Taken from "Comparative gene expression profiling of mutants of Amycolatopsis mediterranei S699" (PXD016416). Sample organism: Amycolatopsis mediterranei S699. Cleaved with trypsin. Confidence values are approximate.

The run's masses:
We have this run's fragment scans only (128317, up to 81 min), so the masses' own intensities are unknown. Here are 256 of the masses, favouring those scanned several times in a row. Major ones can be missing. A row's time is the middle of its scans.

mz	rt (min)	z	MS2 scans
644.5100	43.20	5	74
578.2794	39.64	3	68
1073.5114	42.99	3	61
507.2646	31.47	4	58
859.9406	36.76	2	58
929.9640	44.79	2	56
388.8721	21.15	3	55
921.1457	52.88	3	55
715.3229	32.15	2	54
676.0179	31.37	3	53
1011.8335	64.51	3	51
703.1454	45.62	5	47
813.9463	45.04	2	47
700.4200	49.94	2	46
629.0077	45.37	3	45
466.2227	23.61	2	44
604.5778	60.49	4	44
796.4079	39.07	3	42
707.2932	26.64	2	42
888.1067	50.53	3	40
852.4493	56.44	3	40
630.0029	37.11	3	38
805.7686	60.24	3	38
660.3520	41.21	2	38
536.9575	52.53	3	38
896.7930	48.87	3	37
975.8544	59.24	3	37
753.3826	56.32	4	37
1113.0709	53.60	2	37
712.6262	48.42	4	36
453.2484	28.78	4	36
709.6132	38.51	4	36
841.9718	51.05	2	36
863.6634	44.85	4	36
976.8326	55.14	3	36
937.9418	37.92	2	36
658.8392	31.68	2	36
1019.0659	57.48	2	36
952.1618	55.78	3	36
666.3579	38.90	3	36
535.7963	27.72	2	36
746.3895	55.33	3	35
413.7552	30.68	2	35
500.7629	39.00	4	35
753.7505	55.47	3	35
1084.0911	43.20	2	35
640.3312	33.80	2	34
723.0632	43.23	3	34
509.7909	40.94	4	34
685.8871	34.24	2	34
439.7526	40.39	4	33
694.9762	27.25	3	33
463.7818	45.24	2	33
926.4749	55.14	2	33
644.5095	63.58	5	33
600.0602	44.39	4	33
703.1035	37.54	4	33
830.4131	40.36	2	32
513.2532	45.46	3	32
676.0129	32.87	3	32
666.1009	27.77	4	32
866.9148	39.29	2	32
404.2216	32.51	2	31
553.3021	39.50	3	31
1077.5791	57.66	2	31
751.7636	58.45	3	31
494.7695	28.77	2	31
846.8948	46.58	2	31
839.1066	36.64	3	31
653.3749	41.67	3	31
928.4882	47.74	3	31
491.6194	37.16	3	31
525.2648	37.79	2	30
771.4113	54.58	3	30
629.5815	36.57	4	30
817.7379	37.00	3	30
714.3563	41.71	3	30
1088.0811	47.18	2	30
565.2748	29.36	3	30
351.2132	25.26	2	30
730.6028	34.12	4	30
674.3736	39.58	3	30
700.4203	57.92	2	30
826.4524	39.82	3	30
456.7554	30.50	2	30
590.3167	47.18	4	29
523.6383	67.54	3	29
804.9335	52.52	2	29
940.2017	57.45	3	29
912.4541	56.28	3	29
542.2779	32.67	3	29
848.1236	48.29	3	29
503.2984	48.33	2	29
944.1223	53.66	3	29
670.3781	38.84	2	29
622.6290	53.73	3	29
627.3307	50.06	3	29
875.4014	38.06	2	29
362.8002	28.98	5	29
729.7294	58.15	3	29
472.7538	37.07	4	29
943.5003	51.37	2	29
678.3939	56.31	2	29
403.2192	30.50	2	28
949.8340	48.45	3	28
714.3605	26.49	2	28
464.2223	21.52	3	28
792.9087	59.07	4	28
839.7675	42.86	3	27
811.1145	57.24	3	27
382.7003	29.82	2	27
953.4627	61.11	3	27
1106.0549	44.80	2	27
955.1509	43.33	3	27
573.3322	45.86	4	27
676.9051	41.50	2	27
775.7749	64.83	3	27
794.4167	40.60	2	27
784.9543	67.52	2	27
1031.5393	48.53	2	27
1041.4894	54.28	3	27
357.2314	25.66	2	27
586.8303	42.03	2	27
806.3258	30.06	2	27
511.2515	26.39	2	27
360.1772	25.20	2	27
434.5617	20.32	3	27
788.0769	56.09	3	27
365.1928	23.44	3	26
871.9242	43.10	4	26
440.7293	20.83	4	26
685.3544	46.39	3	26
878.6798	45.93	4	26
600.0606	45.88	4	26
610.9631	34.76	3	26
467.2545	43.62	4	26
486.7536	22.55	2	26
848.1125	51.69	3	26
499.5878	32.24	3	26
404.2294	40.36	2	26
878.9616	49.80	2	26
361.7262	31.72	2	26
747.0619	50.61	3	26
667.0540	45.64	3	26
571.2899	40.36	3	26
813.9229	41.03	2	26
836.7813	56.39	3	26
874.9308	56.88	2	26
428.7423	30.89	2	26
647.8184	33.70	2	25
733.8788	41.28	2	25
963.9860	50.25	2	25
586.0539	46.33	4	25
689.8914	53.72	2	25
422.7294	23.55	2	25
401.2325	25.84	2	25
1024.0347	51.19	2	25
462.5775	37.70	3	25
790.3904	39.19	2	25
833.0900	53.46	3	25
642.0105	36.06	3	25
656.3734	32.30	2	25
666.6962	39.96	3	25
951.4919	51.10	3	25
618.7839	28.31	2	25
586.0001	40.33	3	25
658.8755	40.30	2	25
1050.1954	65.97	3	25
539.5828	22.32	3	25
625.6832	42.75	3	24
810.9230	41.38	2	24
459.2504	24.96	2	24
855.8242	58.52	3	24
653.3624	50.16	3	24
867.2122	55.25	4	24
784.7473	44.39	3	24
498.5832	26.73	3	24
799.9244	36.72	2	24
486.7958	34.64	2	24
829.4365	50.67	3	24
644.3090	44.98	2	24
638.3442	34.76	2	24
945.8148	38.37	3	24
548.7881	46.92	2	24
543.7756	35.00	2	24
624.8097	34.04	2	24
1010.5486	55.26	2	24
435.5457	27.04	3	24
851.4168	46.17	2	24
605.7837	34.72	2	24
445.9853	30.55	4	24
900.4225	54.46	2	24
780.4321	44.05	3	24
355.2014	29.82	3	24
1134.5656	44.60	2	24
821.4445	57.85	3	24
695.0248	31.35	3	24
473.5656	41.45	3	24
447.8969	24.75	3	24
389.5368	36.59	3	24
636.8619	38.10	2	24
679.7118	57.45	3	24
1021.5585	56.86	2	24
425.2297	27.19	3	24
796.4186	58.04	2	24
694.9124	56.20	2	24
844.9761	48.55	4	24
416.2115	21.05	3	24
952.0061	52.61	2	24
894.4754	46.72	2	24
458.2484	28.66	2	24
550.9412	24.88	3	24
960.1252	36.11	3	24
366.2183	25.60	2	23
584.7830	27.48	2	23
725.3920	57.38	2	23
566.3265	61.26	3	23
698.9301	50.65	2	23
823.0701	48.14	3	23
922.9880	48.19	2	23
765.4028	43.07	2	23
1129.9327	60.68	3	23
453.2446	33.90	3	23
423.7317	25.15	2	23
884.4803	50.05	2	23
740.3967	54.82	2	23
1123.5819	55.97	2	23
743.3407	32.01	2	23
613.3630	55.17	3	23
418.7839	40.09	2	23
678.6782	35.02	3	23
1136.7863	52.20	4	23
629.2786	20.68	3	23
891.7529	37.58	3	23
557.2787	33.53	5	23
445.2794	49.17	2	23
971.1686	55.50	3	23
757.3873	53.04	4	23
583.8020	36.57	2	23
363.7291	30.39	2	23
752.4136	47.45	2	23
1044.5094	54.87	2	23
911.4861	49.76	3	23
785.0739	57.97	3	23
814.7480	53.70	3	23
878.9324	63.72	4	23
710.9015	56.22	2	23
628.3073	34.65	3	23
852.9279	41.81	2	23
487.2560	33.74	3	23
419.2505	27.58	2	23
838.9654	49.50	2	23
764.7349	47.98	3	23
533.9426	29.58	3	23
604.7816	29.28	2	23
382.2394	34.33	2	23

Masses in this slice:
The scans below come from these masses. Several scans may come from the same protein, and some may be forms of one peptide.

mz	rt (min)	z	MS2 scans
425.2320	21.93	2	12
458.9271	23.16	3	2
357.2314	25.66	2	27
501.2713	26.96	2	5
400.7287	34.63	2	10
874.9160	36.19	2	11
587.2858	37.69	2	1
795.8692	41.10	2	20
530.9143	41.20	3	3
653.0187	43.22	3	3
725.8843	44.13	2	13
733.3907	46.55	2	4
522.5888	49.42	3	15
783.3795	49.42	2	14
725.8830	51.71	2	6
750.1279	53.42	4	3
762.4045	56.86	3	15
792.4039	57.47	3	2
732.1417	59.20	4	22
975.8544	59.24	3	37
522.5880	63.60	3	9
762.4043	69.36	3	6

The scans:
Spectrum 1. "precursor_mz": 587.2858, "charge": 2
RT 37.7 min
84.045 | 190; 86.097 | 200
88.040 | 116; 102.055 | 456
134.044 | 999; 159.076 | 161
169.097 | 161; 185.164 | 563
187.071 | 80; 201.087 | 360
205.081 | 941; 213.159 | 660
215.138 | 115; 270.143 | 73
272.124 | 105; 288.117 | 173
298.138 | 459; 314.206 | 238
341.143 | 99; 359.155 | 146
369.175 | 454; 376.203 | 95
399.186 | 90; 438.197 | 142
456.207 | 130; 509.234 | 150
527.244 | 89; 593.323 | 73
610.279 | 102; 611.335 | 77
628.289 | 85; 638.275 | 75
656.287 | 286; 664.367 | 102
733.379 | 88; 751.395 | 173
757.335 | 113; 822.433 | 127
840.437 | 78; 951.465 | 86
Call: VLTPAEASAEAD
Assignment confidence: 0.99
From: Ketol-acid reductoisomerase (NADP(+)) (ilvC, A0A9R0NT84)
What each peak is:
- y_1, 134.044
- y_2, 205.081
- b_2, 213.159
- a_2, 185.164
- int. PAE, 298.138
- imm(E), 102.055
- int. PAEA, 369.175
- int. AE, 201.087
- b_3, 314.206
- imm(L/I), 86.097
- imm(E-H2O), 84.045
- int. EAS, 288.117
- b_8-H2O, 751.395
- int. AS, 159.076
- int. PA, 169.097
- int. AEAS, 359.155
- int. PAEAS, 456.207
- b_9-H2O, 822.433
- imm(D), 88.040
- int. LT, 215.138
- int. AEA, 272.124
- b_7-H2O, 664.367
- int. TPAE, 399.186
- int. PAEASA, 527.244
- y_2-H2O, 187.071
- b_9, 840.437
- b_6, 611.335
- int. TPA, 270.143
- b_6-H2O, 593.323

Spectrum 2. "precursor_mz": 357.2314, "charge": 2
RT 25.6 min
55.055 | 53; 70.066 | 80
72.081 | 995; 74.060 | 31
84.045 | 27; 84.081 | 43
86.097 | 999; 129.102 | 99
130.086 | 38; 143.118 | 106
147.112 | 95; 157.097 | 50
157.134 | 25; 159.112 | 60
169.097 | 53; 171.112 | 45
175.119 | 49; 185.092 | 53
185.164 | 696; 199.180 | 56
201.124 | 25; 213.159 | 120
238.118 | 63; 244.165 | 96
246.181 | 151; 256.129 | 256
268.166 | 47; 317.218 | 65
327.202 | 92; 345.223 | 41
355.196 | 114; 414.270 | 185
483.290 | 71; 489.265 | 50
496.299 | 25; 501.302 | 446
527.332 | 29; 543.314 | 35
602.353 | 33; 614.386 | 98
Call: VISPAVK
Assignment confidence: 0.99
From: Ketol-acid reductoisomerase (NADP(+)) (ilvC, A0A9R0NT84)
What each peak is:
- imm(L/I), 86.097
- imm(V), 72.081
- a_2, 185.164
- y_5, 501.302
- int. SPA, 256.129
- y_4, 414.270
- y_2, 246.181
- b_2, 213.159
- int. SPAV, 355.196
- int. AV-CO, 143.118
- y_1-H2O, 129.102
- y_6, 614.386
- y_1, 147.112
- imm(P), 70.066
- y_5-H2O, 483.290
- y_3, 317.218
- int. SPA-H2O, 238.118
- int. PA, 169.097
- int. SP, 185.092
- int. SP-CO, 157.097
- int. PAV, 268.166
- int. AV, 171.112
- imm(K-NH3), 84.081
- y_1-NH3, 130.086
- int. IS, 201.124

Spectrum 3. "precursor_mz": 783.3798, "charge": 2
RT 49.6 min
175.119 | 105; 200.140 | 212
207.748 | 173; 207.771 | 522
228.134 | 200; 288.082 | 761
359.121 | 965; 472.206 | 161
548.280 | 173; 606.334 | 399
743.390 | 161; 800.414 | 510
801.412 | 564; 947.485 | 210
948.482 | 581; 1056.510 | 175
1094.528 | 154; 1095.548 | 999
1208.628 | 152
Call: DGDAIFFGHGFNIR
Assignment confidence: 0.99
From: Ketol-acid reductoisomerase (NADP(+)) (ilvC, A0A9R0NT84)
What each peak is:
- b_4, 359.121
- b_3, 288.082
- y_7, 800.414
- y_5, 606.334
- int. NI-CO, 200.140
- y_8, 947.485
- int. NI, 228.134
- y_6, 743.390
- b_5, 472.206
- y_1, 175.119

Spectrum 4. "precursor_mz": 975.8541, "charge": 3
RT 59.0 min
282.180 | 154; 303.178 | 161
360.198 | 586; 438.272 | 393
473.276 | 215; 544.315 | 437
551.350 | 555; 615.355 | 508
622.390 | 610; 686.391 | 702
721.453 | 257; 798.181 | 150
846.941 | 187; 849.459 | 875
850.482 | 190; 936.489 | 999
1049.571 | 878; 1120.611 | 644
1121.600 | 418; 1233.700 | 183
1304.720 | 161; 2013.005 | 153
Call: GVPALIAVEQDASGNAQALALSYAAAIGGAR
Assignment confidence: 0.99
From: Ketol-acid reductoisomerase (NADP(+)) (ilvC, A0A9R0NT84)
What each peak is:
- y_10, 936.489
- y_11, 1049.571
- y_9, 849.459
- y_8, 686.391
- y_12, 1120.611
- b_7, 622.390
- y_4, 360.198
- b_6, 551.350
- y_7, 615.355
- y_6, 544.315
- b_5, 438.272
- b_8, 721.453
- y_5, 473.276
- y_13, 1233.700
- y_3, 303.178
- y_14, 1304.720
- int. PAL, 282.180

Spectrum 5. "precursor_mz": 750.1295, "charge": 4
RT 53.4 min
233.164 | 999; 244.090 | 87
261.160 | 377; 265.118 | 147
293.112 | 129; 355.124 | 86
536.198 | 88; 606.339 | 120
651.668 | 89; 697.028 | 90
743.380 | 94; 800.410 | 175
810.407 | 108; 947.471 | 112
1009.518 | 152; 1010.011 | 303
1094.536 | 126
Compared with scan 3, this peptide measures about 1431.74 Da heavier. Recurring here: that scan's y_5, y_6, y_7 and y_8.
Call: FIYEQDIAPNLKDGDAIFFGHGFNIR
Assignment confidence: 0.90
From: Ketol-acid reductoisomerase (NADP(+)) (ilvC, A0A9R0NT84)
What each peak is:
- a_2, 233.164
- b_2, 261.160
- y_18(2+) 13C, 1010.011
- y_7, 800.410
- y_18(2+), 1009.518
- int. YE-CO, 265.118
- int. YE, 293.112
- y_9, 1094.536
- y_5, 606.339
- y_8, 947.471
- y_6, 743.380
- y_19(3+), 697.028
- int. YEQD, 536.198
- int. QD, 244.090

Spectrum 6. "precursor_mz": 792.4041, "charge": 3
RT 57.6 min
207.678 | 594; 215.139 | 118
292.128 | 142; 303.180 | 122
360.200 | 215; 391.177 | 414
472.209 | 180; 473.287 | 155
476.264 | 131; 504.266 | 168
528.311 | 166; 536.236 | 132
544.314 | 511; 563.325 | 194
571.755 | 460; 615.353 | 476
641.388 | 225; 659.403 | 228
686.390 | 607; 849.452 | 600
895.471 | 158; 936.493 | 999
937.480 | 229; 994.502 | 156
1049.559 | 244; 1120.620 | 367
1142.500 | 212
Compared with scan 4, this peptide measures about 550.35 Da lighter. Shared peaks include that scan's y_5, y_6, y_7, y_8, y_9, y_10, y_11 and y_12.
Call: AVEQDASGNAQALALSYAAAIGGAR
Assignment confidence: 0.90
From: Ketol-acid reductoisomerase (NADP(+)) (ilvC, A0A9R0NT84)
What each peak is:
- y_10, 936.493
- y_8, 686.390
- y_9, 849.452
- y_6, 544.314
- y_7, 615.353
- y_12, 1120.620
- y_11, 1049.559
- y_4, 360.200
- b_12, 1142.500
- y_5, 473.287
- y_3, 303.180

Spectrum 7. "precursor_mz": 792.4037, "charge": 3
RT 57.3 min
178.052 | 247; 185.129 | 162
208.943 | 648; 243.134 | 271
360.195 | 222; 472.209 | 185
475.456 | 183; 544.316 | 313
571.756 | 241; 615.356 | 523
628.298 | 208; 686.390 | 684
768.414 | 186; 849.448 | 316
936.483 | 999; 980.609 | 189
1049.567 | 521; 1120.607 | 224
The same precursor as scan 6 and at about the same time. Recurring here: scan 6's y_4, y_6, y_7, y_8, y_9, y_10, y_11 and y_12.
Call: AVEQDASGNAQALALSYAAAIGGAR
Assignment confidence: 0.90
From: Ketol-acid reductoisomerase (NADP(+)) (ilvC, A0A9R0NT84)
What each peak is:
- y_10, 936.483
- y_8, 686.390
- y_7, 615.356
- y_11, 1049.567
- y_9, 849.448
- y_6, 544.316
- y_12, 1120.607
- y_4, 360.195
- int. AL, 185.129

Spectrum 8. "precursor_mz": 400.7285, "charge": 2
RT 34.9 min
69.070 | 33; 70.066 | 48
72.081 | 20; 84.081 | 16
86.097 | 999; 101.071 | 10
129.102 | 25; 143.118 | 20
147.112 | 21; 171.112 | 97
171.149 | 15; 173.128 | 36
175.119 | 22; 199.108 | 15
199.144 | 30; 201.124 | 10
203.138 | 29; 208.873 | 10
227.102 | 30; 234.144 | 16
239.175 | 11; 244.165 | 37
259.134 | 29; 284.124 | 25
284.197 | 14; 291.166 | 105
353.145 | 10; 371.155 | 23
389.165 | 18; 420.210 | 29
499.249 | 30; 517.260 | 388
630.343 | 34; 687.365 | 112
Call: IGLPEGSK
Assignment confidence: 0.99
From: Ketol-acid reductoisomerase (NADP(+)) (ilvC, A0A9R0NT84)
What each peak is:
- imm(L/I), 86.097
- y_5, 517.260
- y_7, 687.365
- y_3, 291.166
- b_2, 171.112
- imm(P), 70.066
- y_6, 630.343
- y_5-H2O, 499.249
- int. PE, 227.102
- y_4, 420.210
- y_5(2+), 259.134
- int. PEG, 284.124
- y_1-H2O, 129.102
- int. PEGS, 371.155
- y_1, 147.112
- a_2, 143.118
- y_2, 234.144
- imm(K-NH3), 84.081
- int. PE-CO, 199.108
- b_3, 284.197

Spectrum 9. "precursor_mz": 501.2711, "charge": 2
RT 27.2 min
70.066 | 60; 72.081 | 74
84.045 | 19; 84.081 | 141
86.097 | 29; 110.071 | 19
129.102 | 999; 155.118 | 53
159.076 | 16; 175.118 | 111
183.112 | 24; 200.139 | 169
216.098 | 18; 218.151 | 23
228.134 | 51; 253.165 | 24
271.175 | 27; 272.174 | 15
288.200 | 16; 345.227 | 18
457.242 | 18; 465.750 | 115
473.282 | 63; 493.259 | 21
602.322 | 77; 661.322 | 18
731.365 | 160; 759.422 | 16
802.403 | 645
Call: AKAEEQGLR
Assignment confidence: 0.99
From: Ketol-acid reductoisomerase (NADP(+)) (ilvC, A0A9R0NT84)
What each peak is:
- y_7, 802.403
- b_2, 200.139
- y_6, 731.365
- imm(K-NH3), 84.081
- y_8(2+), 465.750
- y_1, 175.118
- y_5, 602.322
- y_4, 473.282
- imm(L/I), 86.097
- b_3, 271.175
- b_3-H2O, 253.165
- b_2-NH3, 183.112
- imm(E-H2O), 84.045
- y_3, 345.227
- y_8-NH3(2+), 457.242
- y_2, 288.200

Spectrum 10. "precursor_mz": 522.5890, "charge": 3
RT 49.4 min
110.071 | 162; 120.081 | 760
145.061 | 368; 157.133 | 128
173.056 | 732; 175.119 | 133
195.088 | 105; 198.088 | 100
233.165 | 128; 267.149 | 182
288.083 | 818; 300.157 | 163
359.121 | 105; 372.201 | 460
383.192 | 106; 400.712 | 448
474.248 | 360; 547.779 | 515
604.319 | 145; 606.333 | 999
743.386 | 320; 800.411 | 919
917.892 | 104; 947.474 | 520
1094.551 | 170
Same neutral mass as scan 3, at another charge and at about the same time. The peaks in common include scan 3's b_3, b_4, y_1, y_5, y_6, y_7 and y_8.
Call: DGDAIFFGHGFNIR
Assignment confidence: 0.99
From: Ketol-acid reductoisomerase (NADP(+)) (ilvC, A0A9R0NT84)
What each peak is:
- y_5, 606.333
- y_7, 800.411
- b_3, 288.083
- imm(F), 120.081
- b_2, 173.056
- y_8, 947.474
- y_9(2+), 547.779
- y_6(2+), 372.201
- y_7(2+), 400.712
- a_2, 145.061
- y_8(2+), 474.248
- y_6, 743.386
- y_9, 1094.551
- int. DAI, 300.157
- imm(H), 110.071
- y_10(2+), 604.319
- y_1, 175.119
- b_4, 359.121
- int. GH, 195.088

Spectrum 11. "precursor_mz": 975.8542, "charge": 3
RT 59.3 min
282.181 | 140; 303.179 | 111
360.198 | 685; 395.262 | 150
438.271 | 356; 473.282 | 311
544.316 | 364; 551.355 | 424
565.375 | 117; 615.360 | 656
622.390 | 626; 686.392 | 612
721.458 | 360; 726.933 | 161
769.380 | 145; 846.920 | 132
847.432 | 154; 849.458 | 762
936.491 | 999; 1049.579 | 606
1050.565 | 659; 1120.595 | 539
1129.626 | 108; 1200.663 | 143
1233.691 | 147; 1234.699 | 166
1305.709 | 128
Same precursor as scan 4 and at about the same time. The peaks in common include scan 4's y_6, y_7, y_8, y_9, y_10, y_11, y_12 and y_13.
Call: GVPALIAVEQDASGNAQALALSYAAAIGGAR
Assignment confidence: 0.99
From: Ketol-acid reductoisomerase (NADP(+)) (ilvC, A0A9R0NT84)
What each peak is:
- y_10, 936.491
- y_9, 849.458
- y_4, 360.198
- y_7, 615.360
- b_7, 622.390
- y_8, 686.392
- y_11, 1049.579
- y_12, 1120.595
- b_6, 551.355
- y_6, 544.316
- b_8, 721.458
- b_5, 438.271
- y_5, 473.282
- y_13 13C, 1234.699
- int. PALI, 395.262
- y_13, 1233.691
- int. PAL, 282.181
- y_3, 303.179

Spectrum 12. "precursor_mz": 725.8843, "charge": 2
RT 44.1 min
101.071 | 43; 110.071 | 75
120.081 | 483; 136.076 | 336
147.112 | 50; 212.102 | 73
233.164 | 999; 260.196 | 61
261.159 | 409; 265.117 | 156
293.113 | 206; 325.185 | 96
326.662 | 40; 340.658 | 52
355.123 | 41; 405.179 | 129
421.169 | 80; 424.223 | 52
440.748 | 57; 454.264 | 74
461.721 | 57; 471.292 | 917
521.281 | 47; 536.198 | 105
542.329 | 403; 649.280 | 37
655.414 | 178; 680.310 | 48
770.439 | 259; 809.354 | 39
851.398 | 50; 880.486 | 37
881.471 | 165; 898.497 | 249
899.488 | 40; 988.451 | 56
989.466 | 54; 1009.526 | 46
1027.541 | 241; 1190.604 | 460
Call: FIYEQDIAPNLK
Assignment confidence: 0.99
From: Ketol-acid reductoisomerase (NADP(+)) (ilvC, A0A9R0NT84)
What each peak is:
- a_2, 233.164
- y_4, 471.292
- imm(F), 120.081
- y_10, 1190.604
- b_2, 261.159
- y_5, 542.329
- imm(Y), 136.076
- y_7, 770.439
- y_8, 898.497
- y_9, 1027.541
- int. YE, 293.113
- y_6, 655.414
- y_8-NH3, 881.471
- int. YE-CO, 265.117
- int. YEQD, 536.198
- int. PNL, 325.185
- int. YEQ, 421.169
- y_4-NH3, 454.264
- int. PN, 212.102
- y_2, 260.196
- y_8-H2O(2+), 440.748
- b_3, 424.223
- y_1, 147.112
- y_9-H2O, 1009.526
- imm(Q), 101.071
- y_8-H2O, 880.486
Likely interfering peptide: ERQEHELINNTDFGLLHNTDFAQR [z=4] - y_4 521.281, b_5 680.310, b_6 809.354, y_7 851.398

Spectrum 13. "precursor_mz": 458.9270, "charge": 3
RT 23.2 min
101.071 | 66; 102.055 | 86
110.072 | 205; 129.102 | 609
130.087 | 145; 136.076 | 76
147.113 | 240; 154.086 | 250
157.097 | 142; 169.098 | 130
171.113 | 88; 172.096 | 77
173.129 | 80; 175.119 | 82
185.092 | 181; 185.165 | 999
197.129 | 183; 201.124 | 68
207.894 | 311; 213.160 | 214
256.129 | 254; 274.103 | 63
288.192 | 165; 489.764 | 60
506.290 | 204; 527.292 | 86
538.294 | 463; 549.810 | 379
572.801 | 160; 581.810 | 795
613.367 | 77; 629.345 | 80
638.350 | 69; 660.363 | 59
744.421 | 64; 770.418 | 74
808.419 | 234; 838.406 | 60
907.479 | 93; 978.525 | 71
Relative to scan 2, the neutral mass is about 661.31 Da heavier. The peaks in common include scan 2's b_2 and y_1. Shifted by that mass: scan 2's y_2 to 907.479 (y_7 here), y_3 to 978.525 (y_8 here).
Call: VISPAVKEEM[+15.9949]KK
Assignment confidence: 0.99
From: Ketol-acid reductoisomerase (NADP(+)) (ilvC, A0A9R0NT84)
What each peak is:
- a_2, 185.165
- y_10(2+), 581.810
- y_1-H2O, 129.102
- y_9(2+), 538.294
- y_10-CH4SO(2+), 549.810
- int. SPA, 256.129
- y_1, 147.113
- y_6, 808.419
- b_2, 213.160
- y_9-CH4SO(2+), 506.290
- int. SP, 185.092
- y_10-H2O(2+), 572.801
- y_1-NH3, 130.087
- int. SP-CO, 157.097
- int. PA, 169.098
- y_7, 907.479
- int. AV, 171.113
- imm(E), 102.055
- int. IS-CO, 173.129
- y_11-H2O(2+), 629.345
- y_8, 978.525
- y_11(2+), 638.350
- int. IS, 201.124
- y_6-CH4SO, 744.421
- y_8(2+), 489.764

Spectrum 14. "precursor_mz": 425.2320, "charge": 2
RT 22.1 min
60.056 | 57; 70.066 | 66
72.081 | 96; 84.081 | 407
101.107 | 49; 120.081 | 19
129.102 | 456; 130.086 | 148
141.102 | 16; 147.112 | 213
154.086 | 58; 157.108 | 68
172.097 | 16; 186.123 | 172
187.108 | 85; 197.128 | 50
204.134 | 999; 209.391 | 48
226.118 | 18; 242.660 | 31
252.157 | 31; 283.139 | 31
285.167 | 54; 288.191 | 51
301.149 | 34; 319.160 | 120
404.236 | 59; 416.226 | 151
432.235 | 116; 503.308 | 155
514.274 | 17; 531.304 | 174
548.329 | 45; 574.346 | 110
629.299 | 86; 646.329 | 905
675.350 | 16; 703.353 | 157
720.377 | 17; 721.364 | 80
Call: RQFVDGK
Assignment confidence: 0.99
From: Ketol-acid reductoisomerase (NADP(+)) (ilvC, A0A9R0NT84)
What each peak is:
- y_2, 204.134
- b_5, 646.329
- y_1-H2O, 129.102
- imm(K-NH3), 84.081
- y_1, 147.112
- b_4, 531.304
- y_2-H2O, 186.123
- b_6, 703.353
- a_4, 503.308
- prec-H2O(2+), 416.226
- y_1-NH3, 130.086
- y_3, 319.160
- b_3, 432.235
- imm(V), 72.081
- b_5-NH3, 629.299
- y_2-NH3, 187.108
- a_3, 404.236
- b_2, 285.167
- imm(K), 101.107
- y_3-H2O, 301.149
- imm(F), 120.081
- b_4-NH3, 514.274
- y_6-H2O, 675.350

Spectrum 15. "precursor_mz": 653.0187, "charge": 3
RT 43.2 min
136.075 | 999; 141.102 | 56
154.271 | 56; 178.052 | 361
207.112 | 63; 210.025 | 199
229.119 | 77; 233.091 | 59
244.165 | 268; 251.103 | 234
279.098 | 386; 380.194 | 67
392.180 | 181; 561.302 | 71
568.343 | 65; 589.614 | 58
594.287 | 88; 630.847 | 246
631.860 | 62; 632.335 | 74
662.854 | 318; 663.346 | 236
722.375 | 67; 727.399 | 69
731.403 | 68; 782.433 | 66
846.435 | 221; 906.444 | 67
Call: YDLIKPPANVDVAM[+15.9949]VAPK
Assignment confidence: 0.90
From: Ketol-acid reductoisomerase (NADP(+)) (ilvC, A0A9R0NT84)
What each peak is:
- imm(Y), 136.075
- b_2, 279.098
- y_13(2+), 662.854
- y_2, 244.165
- y_13-CH4SO(2+), 630.847
- b_12(2+), 663.346
- a_2, 251.103
- y_8, 846.435
- b_3, 392.180
- int. PPANVD, 594.287
- int. DL, 229.119
- y_6, 632.335
- y_5, 561.302
- y_7, 731.403
- int. PPAN, 380.194
- y_8-CH4SO, 782.433
- y_6-CH4SO, 568.343

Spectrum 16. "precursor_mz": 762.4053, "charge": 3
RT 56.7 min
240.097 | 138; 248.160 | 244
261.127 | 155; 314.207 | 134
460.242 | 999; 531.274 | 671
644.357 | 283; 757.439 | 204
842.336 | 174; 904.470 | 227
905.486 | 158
Call: VLTPAEASAEADLIM[+15.9949]ILAPDTK
Assignment confidence: 0.90
From: Ketol-acid reductoisomerase (NADP(+)) (ilvC, A0A9R0NT84)
What each peak is:
- y_4, 460.242
- y_5, 531.274
- y_6, 644.357
- y_2, 248.160
- y_8, 904.470
- y_7, 757.439
- int. IM[+15.9949], 261.127
- b_3, 314.207

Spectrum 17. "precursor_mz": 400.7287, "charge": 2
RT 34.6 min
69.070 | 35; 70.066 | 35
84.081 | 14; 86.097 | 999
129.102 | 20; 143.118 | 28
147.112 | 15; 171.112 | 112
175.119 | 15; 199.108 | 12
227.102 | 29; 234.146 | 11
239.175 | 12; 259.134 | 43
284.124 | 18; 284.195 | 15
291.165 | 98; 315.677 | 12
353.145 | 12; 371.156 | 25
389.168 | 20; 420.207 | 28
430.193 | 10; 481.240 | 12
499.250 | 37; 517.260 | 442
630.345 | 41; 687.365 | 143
Same precursor as scan 8 and at about the same time. Recurring here: that scan's y_1, y_2, y_3, y_4, y_5, y_5(2+), y_6 and y_7.
Call: IGLPEGSK
Assignment confidence: 0.99
From: Ketol-acid reductoisomerase (NADP(+)) (ilvC, A0A9R0NT84)
What each peak is:
- imm(L/I), 86.097
- y_5, 517.260
- y_7, 687.365
- b_2, 171.112
- y_3, 291.165
- y_5(2+), 259.134
- y_6, 630.345
- y_5-H2O, 499.250
- imm(P), 70.066
- int. PE, 227.102
- y_4, 420.207
- a_2, 143.118
- int. PEGS, 371.156
- y_1-H2O, 129.102
- int. PEG, 284.124
- b_3, 284.195
- y_1, 147.112
- imm(K-NH3), 84.081
- y_6(2+), 315.677
- int. PE-CO, 199.108
- y_2, 234.146

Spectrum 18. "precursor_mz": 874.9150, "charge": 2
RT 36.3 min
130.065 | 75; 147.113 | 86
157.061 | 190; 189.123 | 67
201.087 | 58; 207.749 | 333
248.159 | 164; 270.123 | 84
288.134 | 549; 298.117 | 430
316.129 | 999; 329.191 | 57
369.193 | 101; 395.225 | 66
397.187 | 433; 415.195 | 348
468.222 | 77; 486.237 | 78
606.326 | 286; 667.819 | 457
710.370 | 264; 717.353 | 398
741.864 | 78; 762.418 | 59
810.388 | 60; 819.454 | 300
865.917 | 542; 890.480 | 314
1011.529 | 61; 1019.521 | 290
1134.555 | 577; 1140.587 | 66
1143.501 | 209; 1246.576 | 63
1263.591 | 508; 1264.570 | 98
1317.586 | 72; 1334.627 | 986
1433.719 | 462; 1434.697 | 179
Call: EWVAEDEAGRPNFTK
Assignment confidence: 0.99
From: Ketol-acid reductoisomerase (NADP(+)) (ilvC, A0A9R0NT84)
What each peak is:
- b_2, 316.129
- y_12, 1334.627
- y_10, 1134.555
- a_2, 288.134
- prec-H2O(2+), 865.917
- y_11, 1263.591
- y_13, 1433.719
- y_12(2+), 667.819
- b_3-H2O, 397.187
- b_2-H2O, 298.117
- y_13(2+), 717.353
- b_3, 415.195
- y_8, 890.480
- y_7, 819.454
- y_9, 1019.521
- y_5, 606.326
- b_10, 1143.501
- y_2, 248.159
- y_1, 147.113
- b_4, 486.237
- b_4-H2O, 468.222
- y_12-NH3, 1317.586
- y_3, 395.225
- y_11-NH3, 1246.576
- y_14(2+), 810.388
- y_6, 762.418
- int. AE, 201.087

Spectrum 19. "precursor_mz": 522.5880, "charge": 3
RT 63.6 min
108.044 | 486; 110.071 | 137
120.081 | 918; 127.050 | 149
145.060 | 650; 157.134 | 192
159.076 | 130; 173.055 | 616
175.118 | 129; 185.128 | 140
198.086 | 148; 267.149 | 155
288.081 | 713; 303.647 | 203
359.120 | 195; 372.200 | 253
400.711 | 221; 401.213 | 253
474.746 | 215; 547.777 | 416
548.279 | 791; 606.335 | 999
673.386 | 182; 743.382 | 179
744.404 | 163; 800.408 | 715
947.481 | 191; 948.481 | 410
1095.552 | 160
Same neutral mass as scan 3, in a different charge state, but 14 min later. Shared peaks include scan 3's b_3, b_4, y_1, y_5, y_6, y_7 and y_8.
Call: DGDAIFFGHGFNIR
Assignment confidence: 0.99
From: Ketol-acid reductoisomerase (NADP(+)) (ilvC, A0A9R0NT84)
What each peak is:
- y_5, 606.335
- imm(F), 120.081
- y_7, 800.408
- b_3, 288.081
- a_2, 145.060
- b_2, 173.055
- y_9(2+), 547.777
- y_6(2+), 372.200
- y_7(2+), 400.711
- b_4, 359.120
- int. AI-CO, 157.134
- y_8, 947.481
- y_6, 743.382
- int. AI, 185.128
- imm(H), 110.071
- y_1, 175.118

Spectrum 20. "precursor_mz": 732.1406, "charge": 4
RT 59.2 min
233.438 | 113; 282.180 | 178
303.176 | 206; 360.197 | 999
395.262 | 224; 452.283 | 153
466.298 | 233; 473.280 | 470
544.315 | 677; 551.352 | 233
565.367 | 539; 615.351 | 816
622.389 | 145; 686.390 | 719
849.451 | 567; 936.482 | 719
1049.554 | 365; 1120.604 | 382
The same neutral mass as scan 4, at another charge and at about the same time. Shared peaks include that scan's y_4, y_5, y_6, y_7, y_8, y_9, y_10 and y_12.
Call: GVPALIAVEQDASGNAQALALSYAAAIGGAR
Assignment confidence: 0.90
From: Ketol-acid reductoisomerase (NADP(+)) (ilvC, A0A9R0NT84)
What each peak is:
- y_4, 360.197
- y_7, 615.351
- y_10, 936.482
- y_8, 686.390
- y_6, 544.315
- y_9, 849.451
- int. PALIAV, 565.367
- y_5, 473.280
- y_12, 1120.604
- int. PALIA, 466.298
- b_6, 551.352
- int. PALI, 395.262
- y_3, 303.176
- int. PAL, 282.180
- b_7, 622.389

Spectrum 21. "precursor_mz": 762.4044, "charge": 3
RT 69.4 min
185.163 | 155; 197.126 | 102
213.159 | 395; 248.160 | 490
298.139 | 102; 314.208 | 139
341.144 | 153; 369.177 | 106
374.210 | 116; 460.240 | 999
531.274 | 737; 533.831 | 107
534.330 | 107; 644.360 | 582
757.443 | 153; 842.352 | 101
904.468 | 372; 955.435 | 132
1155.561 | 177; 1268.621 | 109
The same precursor as scan 16, but 13 min later. Shared peaks include scan 16's b_3, y_2, y_4, y_5, y_6, y_7 and y_8.
Call: VLTPAEASAEADLIM[+15.9949]ILAPDTK
Assignment confidence: 0.90
From: Ketol-acid reductoisomerase (NADP(+)) (ilvC, A0A9R0NT84)
What each peak is:
- y_4, 460.240
- y_5, 531.274
- y_6, 644.360
- y_2, 248.160
- b_2, 213.159
- y_8, 904.468
- b_12, 1155.561
- a_2, 185.163
- y_7, 757.443
- b_3, 314.208
- int. LIM[+15.9949], 374.210
- b_13, 1268.621
- int. PAEA, 369.177
- int. PAE, 298.139

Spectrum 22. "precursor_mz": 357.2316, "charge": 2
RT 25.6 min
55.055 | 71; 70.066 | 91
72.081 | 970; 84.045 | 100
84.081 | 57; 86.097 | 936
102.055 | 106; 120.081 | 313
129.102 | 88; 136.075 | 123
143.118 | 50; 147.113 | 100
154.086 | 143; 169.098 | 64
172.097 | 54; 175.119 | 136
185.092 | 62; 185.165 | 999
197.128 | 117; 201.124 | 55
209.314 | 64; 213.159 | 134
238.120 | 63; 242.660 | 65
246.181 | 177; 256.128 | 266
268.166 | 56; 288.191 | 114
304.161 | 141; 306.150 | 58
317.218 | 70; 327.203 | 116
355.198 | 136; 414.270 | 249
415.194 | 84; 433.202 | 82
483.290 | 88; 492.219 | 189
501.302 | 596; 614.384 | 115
The same precursor as scan 2 and at about the same time. Shared peaks include that scan's b_2, y_1, y_2, y_3, y_4, y_5 and y_6.
Call: VISPAVK
Assignment confidence: 0.99
From: Ketol-acid reductoisomerase (NADP(+)) (ilvC, A0A9R0NT84)
What each peak is:
- a_2, 185.165
- imm(V), 72.081
- imm(L/I), 86.097
- y_5, 501.302
- int. SPA, 256.128
- y_4, 414.270
- y_2, 246.181
- int. SPAV, 355.198
- b_2, 213.159
- y_6, 614.384
- y_1, 147.113
- imm(P), 70.066
- y_1-H2O, 129.102
- y_5-H2O, 483.290
- y_3, 317.218
- int. PA, 169.098
- int. SPA-H2O, 238.120
- int. SP, 185.092
- imm(K-NH3), 84.081
- int. PAV, 268.166
- int. IS, 201.124

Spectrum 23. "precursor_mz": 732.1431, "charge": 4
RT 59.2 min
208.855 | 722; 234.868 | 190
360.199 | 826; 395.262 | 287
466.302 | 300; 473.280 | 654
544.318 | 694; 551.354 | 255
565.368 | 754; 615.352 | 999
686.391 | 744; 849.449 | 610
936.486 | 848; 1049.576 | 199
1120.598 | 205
The same neutral mass as scan 11, in a different charge state and at about the same time. The peaks in common include scan 11's y_5, y_6, y_7, y_8, y_9, y_10, y_11 and y_12.
Call: GVPALIAVEQDASGNAQALALSYAAAIGGAR
Assignment confidence: 0.90
From: Ketol-acid reductoisomerase (NADP(+)) (ilvC, A0A9R0NT84)
What each peak is:
- y_7, 615.352
- y_10, 936.486
- y_4, 360.199
- int. PALIAV, 565.368
- y_8, 686.391
- y_6, 544.318
- y_5, 473.280
- y_9, 849.449
- int. PALIA, 466.302
- int. PALI, 395.262
- b_6, 551.354
- y_12, 1120.598
- y_11, 1049.576

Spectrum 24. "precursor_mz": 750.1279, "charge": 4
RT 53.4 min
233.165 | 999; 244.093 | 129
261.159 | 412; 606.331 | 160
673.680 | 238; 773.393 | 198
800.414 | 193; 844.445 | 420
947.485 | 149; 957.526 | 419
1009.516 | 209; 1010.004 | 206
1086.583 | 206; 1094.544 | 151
Same precursor as scan 5 and at about the same time. Shared peaks include scan 5's b_2, y_5, y_7, y_8, y_9 and y_18(2+).
Call: FIYEQDIAPNLKDGDAIFFGHGFNIR
Assignment confidence: 0.60
From: Ketol-acid reductoisomerase (NADP(+)) (ilvC, A0A9R0NT84), if the peptide is right
What each peak is:
- a_2, 233.165
- b_2, 261.159
- y_18(2+), 1009.516
- y_7, 800.414
- y_5, 606.331
- y_9, 1094.544
- y_8, 947.485
- int. QD, 244.093

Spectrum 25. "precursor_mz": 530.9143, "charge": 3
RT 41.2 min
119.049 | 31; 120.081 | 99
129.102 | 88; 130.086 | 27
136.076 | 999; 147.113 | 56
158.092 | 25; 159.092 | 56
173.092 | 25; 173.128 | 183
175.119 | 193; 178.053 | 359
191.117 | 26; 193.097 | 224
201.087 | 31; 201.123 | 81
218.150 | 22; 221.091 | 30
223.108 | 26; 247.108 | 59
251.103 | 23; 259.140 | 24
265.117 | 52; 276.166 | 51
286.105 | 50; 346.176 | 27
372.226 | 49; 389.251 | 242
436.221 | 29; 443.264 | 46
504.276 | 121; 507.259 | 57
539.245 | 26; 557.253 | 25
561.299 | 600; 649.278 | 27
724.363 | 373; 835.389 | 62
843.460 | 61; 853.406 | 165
Call: YSISDTAEYGDLTR
Assignment confidence: 0.99
From: Ketol-acid reductoisomerase (NADP(+)) (ilvC, A0A9R0NT84)
What each peak is:
- imm(Y), 136.076
- y_5, 561.299
- y_6, 724.363
- y_3, 389.251
- int. YG-CO, 193.097
- y_1, 175.119
- int. SI-CO, 173.128
- y_7, 853.406
- y_4, 504.276
- int. SI, 201.123
- y_7-H2O, 835.389
- y_2, 276.166
- y_3-NH3, 372.226
- int. AE, 201.087
- int. YG, 221.091
- b_3-H2O, 346.176
- b_6-H2O, 649.278
- a_2, 223.108
- int. TA, 173.092
- y_1-NH3, 158.092
- y_2-NH3, 259.140
- b_2, 251.103

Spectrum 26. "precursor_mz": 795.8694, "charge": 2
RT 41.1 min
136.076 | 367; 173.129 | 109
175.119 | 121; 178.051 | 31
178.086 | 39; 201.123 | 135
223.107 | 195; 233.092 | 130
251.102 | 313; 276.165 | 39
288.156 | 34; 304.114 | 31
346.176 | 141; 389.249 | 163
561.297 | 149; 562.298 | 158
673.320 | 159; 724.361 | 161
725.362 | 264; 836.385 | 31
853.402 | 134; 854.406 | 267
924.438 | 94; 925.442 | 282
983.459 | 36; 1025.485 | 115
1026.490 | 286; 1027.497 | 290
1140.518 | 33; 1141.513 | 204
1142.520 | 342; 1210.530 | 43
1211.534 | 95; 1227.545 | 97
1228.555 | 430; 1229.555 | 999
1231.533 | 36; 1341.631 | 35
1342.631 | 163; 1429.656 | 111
The same neutral mass as scan 25, at another charge and at about the same time. Shared peaks include scan 25's b_2, y_1, y_2, y_3, y_5, y_6 and y_7.
Call: YSISDTAEYGDLTR
Assignment confidence: 0.99
From: Ketol-acid reductoisomerase (NADP(+)) (ilvC, A0A9R0NT84)
What each peak is:
- imm(Y), 136.076
- b_2, 251.102
- a_2, 223.107
- y_3, 389.249
- y_6, 724.361
- y_5, 561.297
- b_3-H2O, 346.176
- y_7, 853.402
- b_2-H2O, 233.092
- y_1, 175.119
- y_9, 1025.485
- y_11, 1227.545
- y_8, 924.438
- y_2, 276.165
- int. SIS, 288.156
- y_10, 1140.518
- int. SDT, 304.114

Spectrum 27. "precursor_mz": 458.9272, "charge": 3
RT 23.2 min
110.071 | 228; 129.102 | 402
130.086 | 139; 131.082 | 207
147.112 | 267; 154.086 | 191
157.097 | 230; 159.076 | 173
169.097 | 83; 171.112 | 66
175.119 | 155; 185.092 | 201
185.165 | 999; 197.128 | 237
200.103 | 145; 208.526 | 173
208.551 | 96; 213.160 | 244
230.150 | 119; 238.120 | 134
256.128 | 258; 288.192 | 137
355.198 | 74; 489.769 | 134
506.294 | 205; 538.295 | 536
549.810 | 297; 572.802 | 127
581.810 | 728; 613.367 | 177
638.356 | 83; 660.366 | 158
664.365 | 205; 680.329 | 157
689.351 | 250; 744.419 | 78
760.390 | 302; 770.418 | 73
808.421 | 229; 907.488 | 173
Same precursor as scan 13 and at about the same time. Recurring here: scan 13's b_2, y_1, y_6, y_7, y_8(2+), y_9(2+), y_10(2+) and y_11(2+).
Call: VISPAVKEEM[+15.9949]KK
Assignment confidence: 0.99
From: Ketol-acid reductoisomerase (NADP(+)) (ilvC, A0A9R0NT84)
What each peak is:
- a_2, 185.165
- y_10(2+), 581.810
- y_9(2+), 538.295
- y_1-H2O, 129.102
- y_10-CH4SO(2+), 549.810
- y_1, 147.112
- int. SPA, 256.128
- b_2, 213.160
- int. SP-CO, 157.097
- y_6, 808.421
- y_9-CH4SO(2+), 506.294
- int. SP, 185.092
- y_7, 907.488
- y_5, 680.329
- y_1-NH3, 130.086
- y_8(2+), 489.769
- int. SPA-H2O, 238.120
- y_10-H2O(2+), 572.802
- y_11(2+), 638.356
- int. PA, 169.097
- int. SPAV, 355.198
- int. AV, 171.112

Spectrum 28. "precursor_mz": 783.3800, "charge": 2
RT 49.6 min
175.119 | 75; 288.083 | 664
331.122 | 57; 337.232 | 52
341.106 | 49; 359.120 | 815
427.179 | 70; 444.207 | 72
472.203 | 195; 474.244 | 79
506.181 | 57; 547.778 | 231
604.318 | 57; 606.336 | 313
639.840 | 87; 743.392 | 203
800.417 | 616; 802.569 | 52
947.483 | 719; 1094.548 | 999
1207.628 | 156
Same neutral mass as scan 10, at another charge and at about the same time. The peaks in common include that scan's y_5, y_6, y_7, y_8, y_8(2+), y_9, y_9(2+) and y_10(2+).
Call: DGDAIFFGHGFNIR
Assignment confidence: 0.99
From: Ketol-acid reductoisomerase (NADP(+)) (ilvC, A0A9R0NT84)
What each peak is:
- y_9, 1094.548
- b_4, 359.120
- y_8, 947.483
- b_3, 288.083
- y_7, 800.417
- y_5, 606.336
- y_9(2+), 547.778
- y_6, 743.392
- b_5, 472.203
- y_10, 1207.628
- y_11(2+), 639.840
- y_8(2+), 474.244
- y_1, 175.119
- a_5, 444.207
- y_10(2+), 604.318
- a_4, 331.122
- b_4-H2O, 341.106

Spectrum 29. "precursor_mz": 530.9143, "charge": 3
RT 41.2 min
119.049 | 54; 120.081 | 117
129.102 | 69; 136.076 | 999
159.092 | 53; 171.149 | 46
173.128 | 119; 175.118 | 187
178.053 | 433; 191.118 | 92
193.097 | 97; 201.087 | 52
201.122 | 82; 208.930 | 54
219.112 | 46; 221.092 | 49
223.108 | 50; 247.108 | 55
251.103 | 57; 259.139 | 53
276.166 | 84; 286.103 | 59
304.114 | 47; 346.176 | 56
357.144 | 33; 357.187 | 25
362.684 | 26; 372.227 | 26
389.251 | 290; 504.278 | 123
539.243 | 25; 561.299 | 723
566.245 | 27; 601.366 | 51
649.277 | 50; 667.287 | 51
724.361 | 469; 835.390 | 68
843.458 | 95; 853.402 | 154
Same precursor as scan 25 and at about the same time. The peaks in common include that scan's b_2, y_1, y_2, y_3, y_4, y_5, y_6 and y_7.
Call: YSISDTAEYGDLTR
Assignment confidence: 0.99
From: Ketol-acid reductoisomerase (NADP(+)) (ilvC, A0A9R0NT84)
What each peak is:
- imm(Y), 136.076
- y_5, 561.299
- y_6, 724.361
- y_3, 389.251
- y_1, 175.118
- y_7, 853.402
- y_4, 504.278
- int. SI-CO, 173.128
- int. YG-CO, 193.097
- y_2, 276.166
- int. SI, 201.122
- y_7-H2O, 835.390
- int. SDT-H2O, 286.103
- b_2, 251.103
- b_3-H2O, 346.176
- y_2-NH3, 259.139
- int. AE, 201.087
- b_6, 667.287
- a_2, 223.108
- b_6-H2O, 649.277
- int. YG, 221.092
- int. SDT, 304.114
- b_5, 566.245
- y_6(2+), 362.684
- y_3-NH3, 372.227

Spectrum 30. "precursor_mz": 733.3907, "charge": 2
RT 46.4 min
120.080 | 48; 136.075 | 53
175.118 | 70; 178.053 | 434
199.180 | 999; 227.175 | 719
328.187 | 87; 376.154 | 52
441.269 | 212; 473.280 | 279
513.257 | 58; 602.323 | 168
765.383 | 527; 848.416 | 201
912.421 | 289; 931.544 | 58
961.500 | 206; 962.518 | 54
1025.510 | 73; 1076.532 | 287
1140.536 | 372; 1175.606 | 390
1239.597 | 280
Call: LIVDLM[+15.9949]YEGGIAR
Assignment confidence: 0.99
From: Ketol-acid reductoisomerase (NADP(+)) (ilvC, A0A9R0NT84)
What each peak is:
- a_2, 199.180
- b_2, 227.175
- y_7, 765.383
- y_11-CH4SO, 1175.606
- y_10, 1140.536
- y_8, 912.421
- y_10-CH4SO, 1076.532
- y_11, 1239.597
- y_5, 473.280
- b_4, 441.269
- y_6, 602.323
- int. IVD, 328.187
- y_9, 1025.510
- y_1, 175.118
- y_9(2+), 513.257
- imm(Y), 136.075
- int. DLM[+15.9949], 376.154

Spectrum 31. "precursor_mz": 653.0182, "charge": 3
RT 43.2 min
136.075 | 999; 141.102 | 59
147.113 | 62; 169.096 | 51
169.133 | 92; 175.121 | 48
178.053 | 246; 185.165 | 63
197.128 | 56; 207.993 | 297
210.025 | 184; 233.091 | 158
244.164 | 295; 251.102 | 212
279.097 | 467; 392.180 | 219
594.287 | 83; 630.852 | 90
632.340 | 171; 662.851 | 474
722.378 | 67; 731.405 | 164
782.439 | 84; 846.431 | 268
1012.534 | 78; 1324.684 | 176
Same precursor as scan 15 and at about the same time. Shared peaks include scan 15's b_2, b_3, y_2, y_6, y_7, y_8 and y_13(2+).
Call: YDLIKPPANVDVAM[+15.9949]VAPK
Assignment confidence: 0.99
From: Ketol-acid reductoisomerase (NADP(+)) (ilvC, A0A9R0NT84)
What each peak is:
- imm(Y), 136.075
- y_13(2+), 662.851
- b_2, 279.097
- y_2, 244.164
- y_8, 846.431
- b_3, 392.180
- a_2, 251.102
- y_13, 1324.684
- y_6, 632.340
- y_7, 731.405
- y_13-CH4SO(2+), 630.852
- y_8-CH4SO, 782.439
- int. PPANVD, 594.287
- b_9, 1012.534
- y_1, 147.113
- int. PA-CO, 141.102
- int. PA, 169.096

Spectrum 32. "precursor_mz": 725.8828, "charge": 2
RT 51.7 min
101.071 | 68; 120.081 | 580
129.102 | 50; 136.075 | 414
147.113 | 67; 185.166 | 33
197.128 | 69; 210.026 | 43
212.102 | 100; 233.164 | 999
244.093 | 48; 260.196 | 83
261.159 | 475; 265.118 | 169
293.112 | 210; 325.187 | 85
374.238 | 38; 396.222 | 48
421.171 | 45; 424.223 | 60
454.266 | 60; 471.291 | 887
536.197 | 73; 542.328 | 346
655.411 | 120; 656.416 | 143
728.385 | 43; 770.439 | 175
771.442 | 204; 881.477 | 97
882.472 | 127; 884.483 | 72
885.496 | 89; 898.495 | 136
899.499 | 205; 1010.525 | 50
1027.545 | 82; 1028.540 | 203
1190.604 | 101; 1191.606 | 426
Same precursor as scan 12, but 8 min later. Shared peaks include that scan's y_2, y_4, y_5, y_6, y_7, y_8, y_9 and y_10.
Call: FIYEQDIAPNLK
Assignment confidence: 0.99
From: Ketol-acid reductoisomerase (NADP(+)) (ilvC, A0A9R0NT84)
What each peak is:
- a_2, 233.164
- y_4, 471.291
- imm(F), 120.081
- b_2, 261.159
- imm(Y), 136.075
- y_5, 542.328
- int. YE, 293.112
- y_7, 770.439
- int. YE-CO, 265.118
- y_8, 898.495
- y_6, 655.411
- y_10, 1190.604
- int. PN, 212.102
- y_8-NH3, 881.477
- int. PNL, 325.187
- y_2, 260.196
- y_9, 1027.545
- int. YEQD, 536.197
- imm(Q), 101.071
- y_1, 147.113
- b_3, 424.223
- y_4-NH3, 454.266
- y_1-H2O, 129.102
- int. IAPN, 396.222
- int. QD, 244.093
- int. YEQ, 421.171
- y_3, 374.238

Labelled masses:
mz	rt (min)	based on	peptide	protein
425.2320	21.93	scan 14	RQFVDGK	ilvC
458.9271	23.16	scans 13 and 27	VISPAVKEEM[+15.9949]KK	ilvC
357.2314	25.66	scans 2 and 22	VISPAVK	ilvC
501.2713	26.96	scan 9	AKAEEQGLR	ilvC
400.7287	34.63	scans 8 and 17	IGLPEGSK	ilvC
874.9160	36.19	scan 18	EWVAEDEAGRPNFTK	ilvC
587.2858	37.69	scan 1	VLTPAEASAEAD	ilvC
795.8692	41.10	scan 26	YSISDTAEYGDLTR	ilvC
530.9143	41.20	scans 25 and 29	YSISDTAEYGDLTR	ilvC
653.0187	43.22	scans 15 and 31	YDLIKPPANVDVAM[+15.9949]VAPK	ilvC
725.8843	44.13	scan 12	FIYEQDIAPNLK	ilvC
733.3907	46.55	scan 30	LIVDLM[+15.9949]YEGGIAR	ilvC
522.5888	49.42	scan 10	DGDAIFFGHGFNIR	ilvC
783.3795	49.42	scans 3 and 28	DGDAIFFGHGFNIR	ilvC
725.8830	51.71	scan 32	FIYEQDIAPNLK	ilvC
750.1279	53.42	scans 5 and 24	FIYEQDIAPNLKDGDAIFFGHGFNIR	ilvC
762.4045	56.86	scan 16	VLTPAEASAEADLIM[+15.9949]ILAPDTK	ilvC
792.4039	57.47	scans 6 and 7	AVEQDASGNAQALALSYAAAIGGAR	ilvC
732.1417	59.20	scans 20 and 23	GVPALIAVEQDASGNAQALALSYAAAIGGAR	ilvC
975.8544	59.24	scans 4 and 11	GVPALIAVEQDASGNAQALALSYAAAIGGAR	ilvC
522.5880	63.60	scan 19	DGDAIFFGHGFNIR	ilvC
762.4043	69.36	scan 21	VLTPAEASAEADLIM[+15.9949]ILAPDTK	ilvC

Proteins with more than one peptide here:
- Scans 1, 2, 3, 4, 5, 6, 7, 8, 9, 10, 11, 12, 13, 14, 15, 16, 17, 18, 19, 20, 21, 22, 23, 25, 26, 27, 28, 29, 30, 31 and 32: 16 peptides of Ketol-acid reductoisomerase (NADP(+)) (ilvC, A0A9R0NT84). These scans cover residues 46-53, 56-86, 89-132, 140-177, 235-247, 250-263, 267-278 and 291-305 of its 337 residues. Scan 24 may belong here too.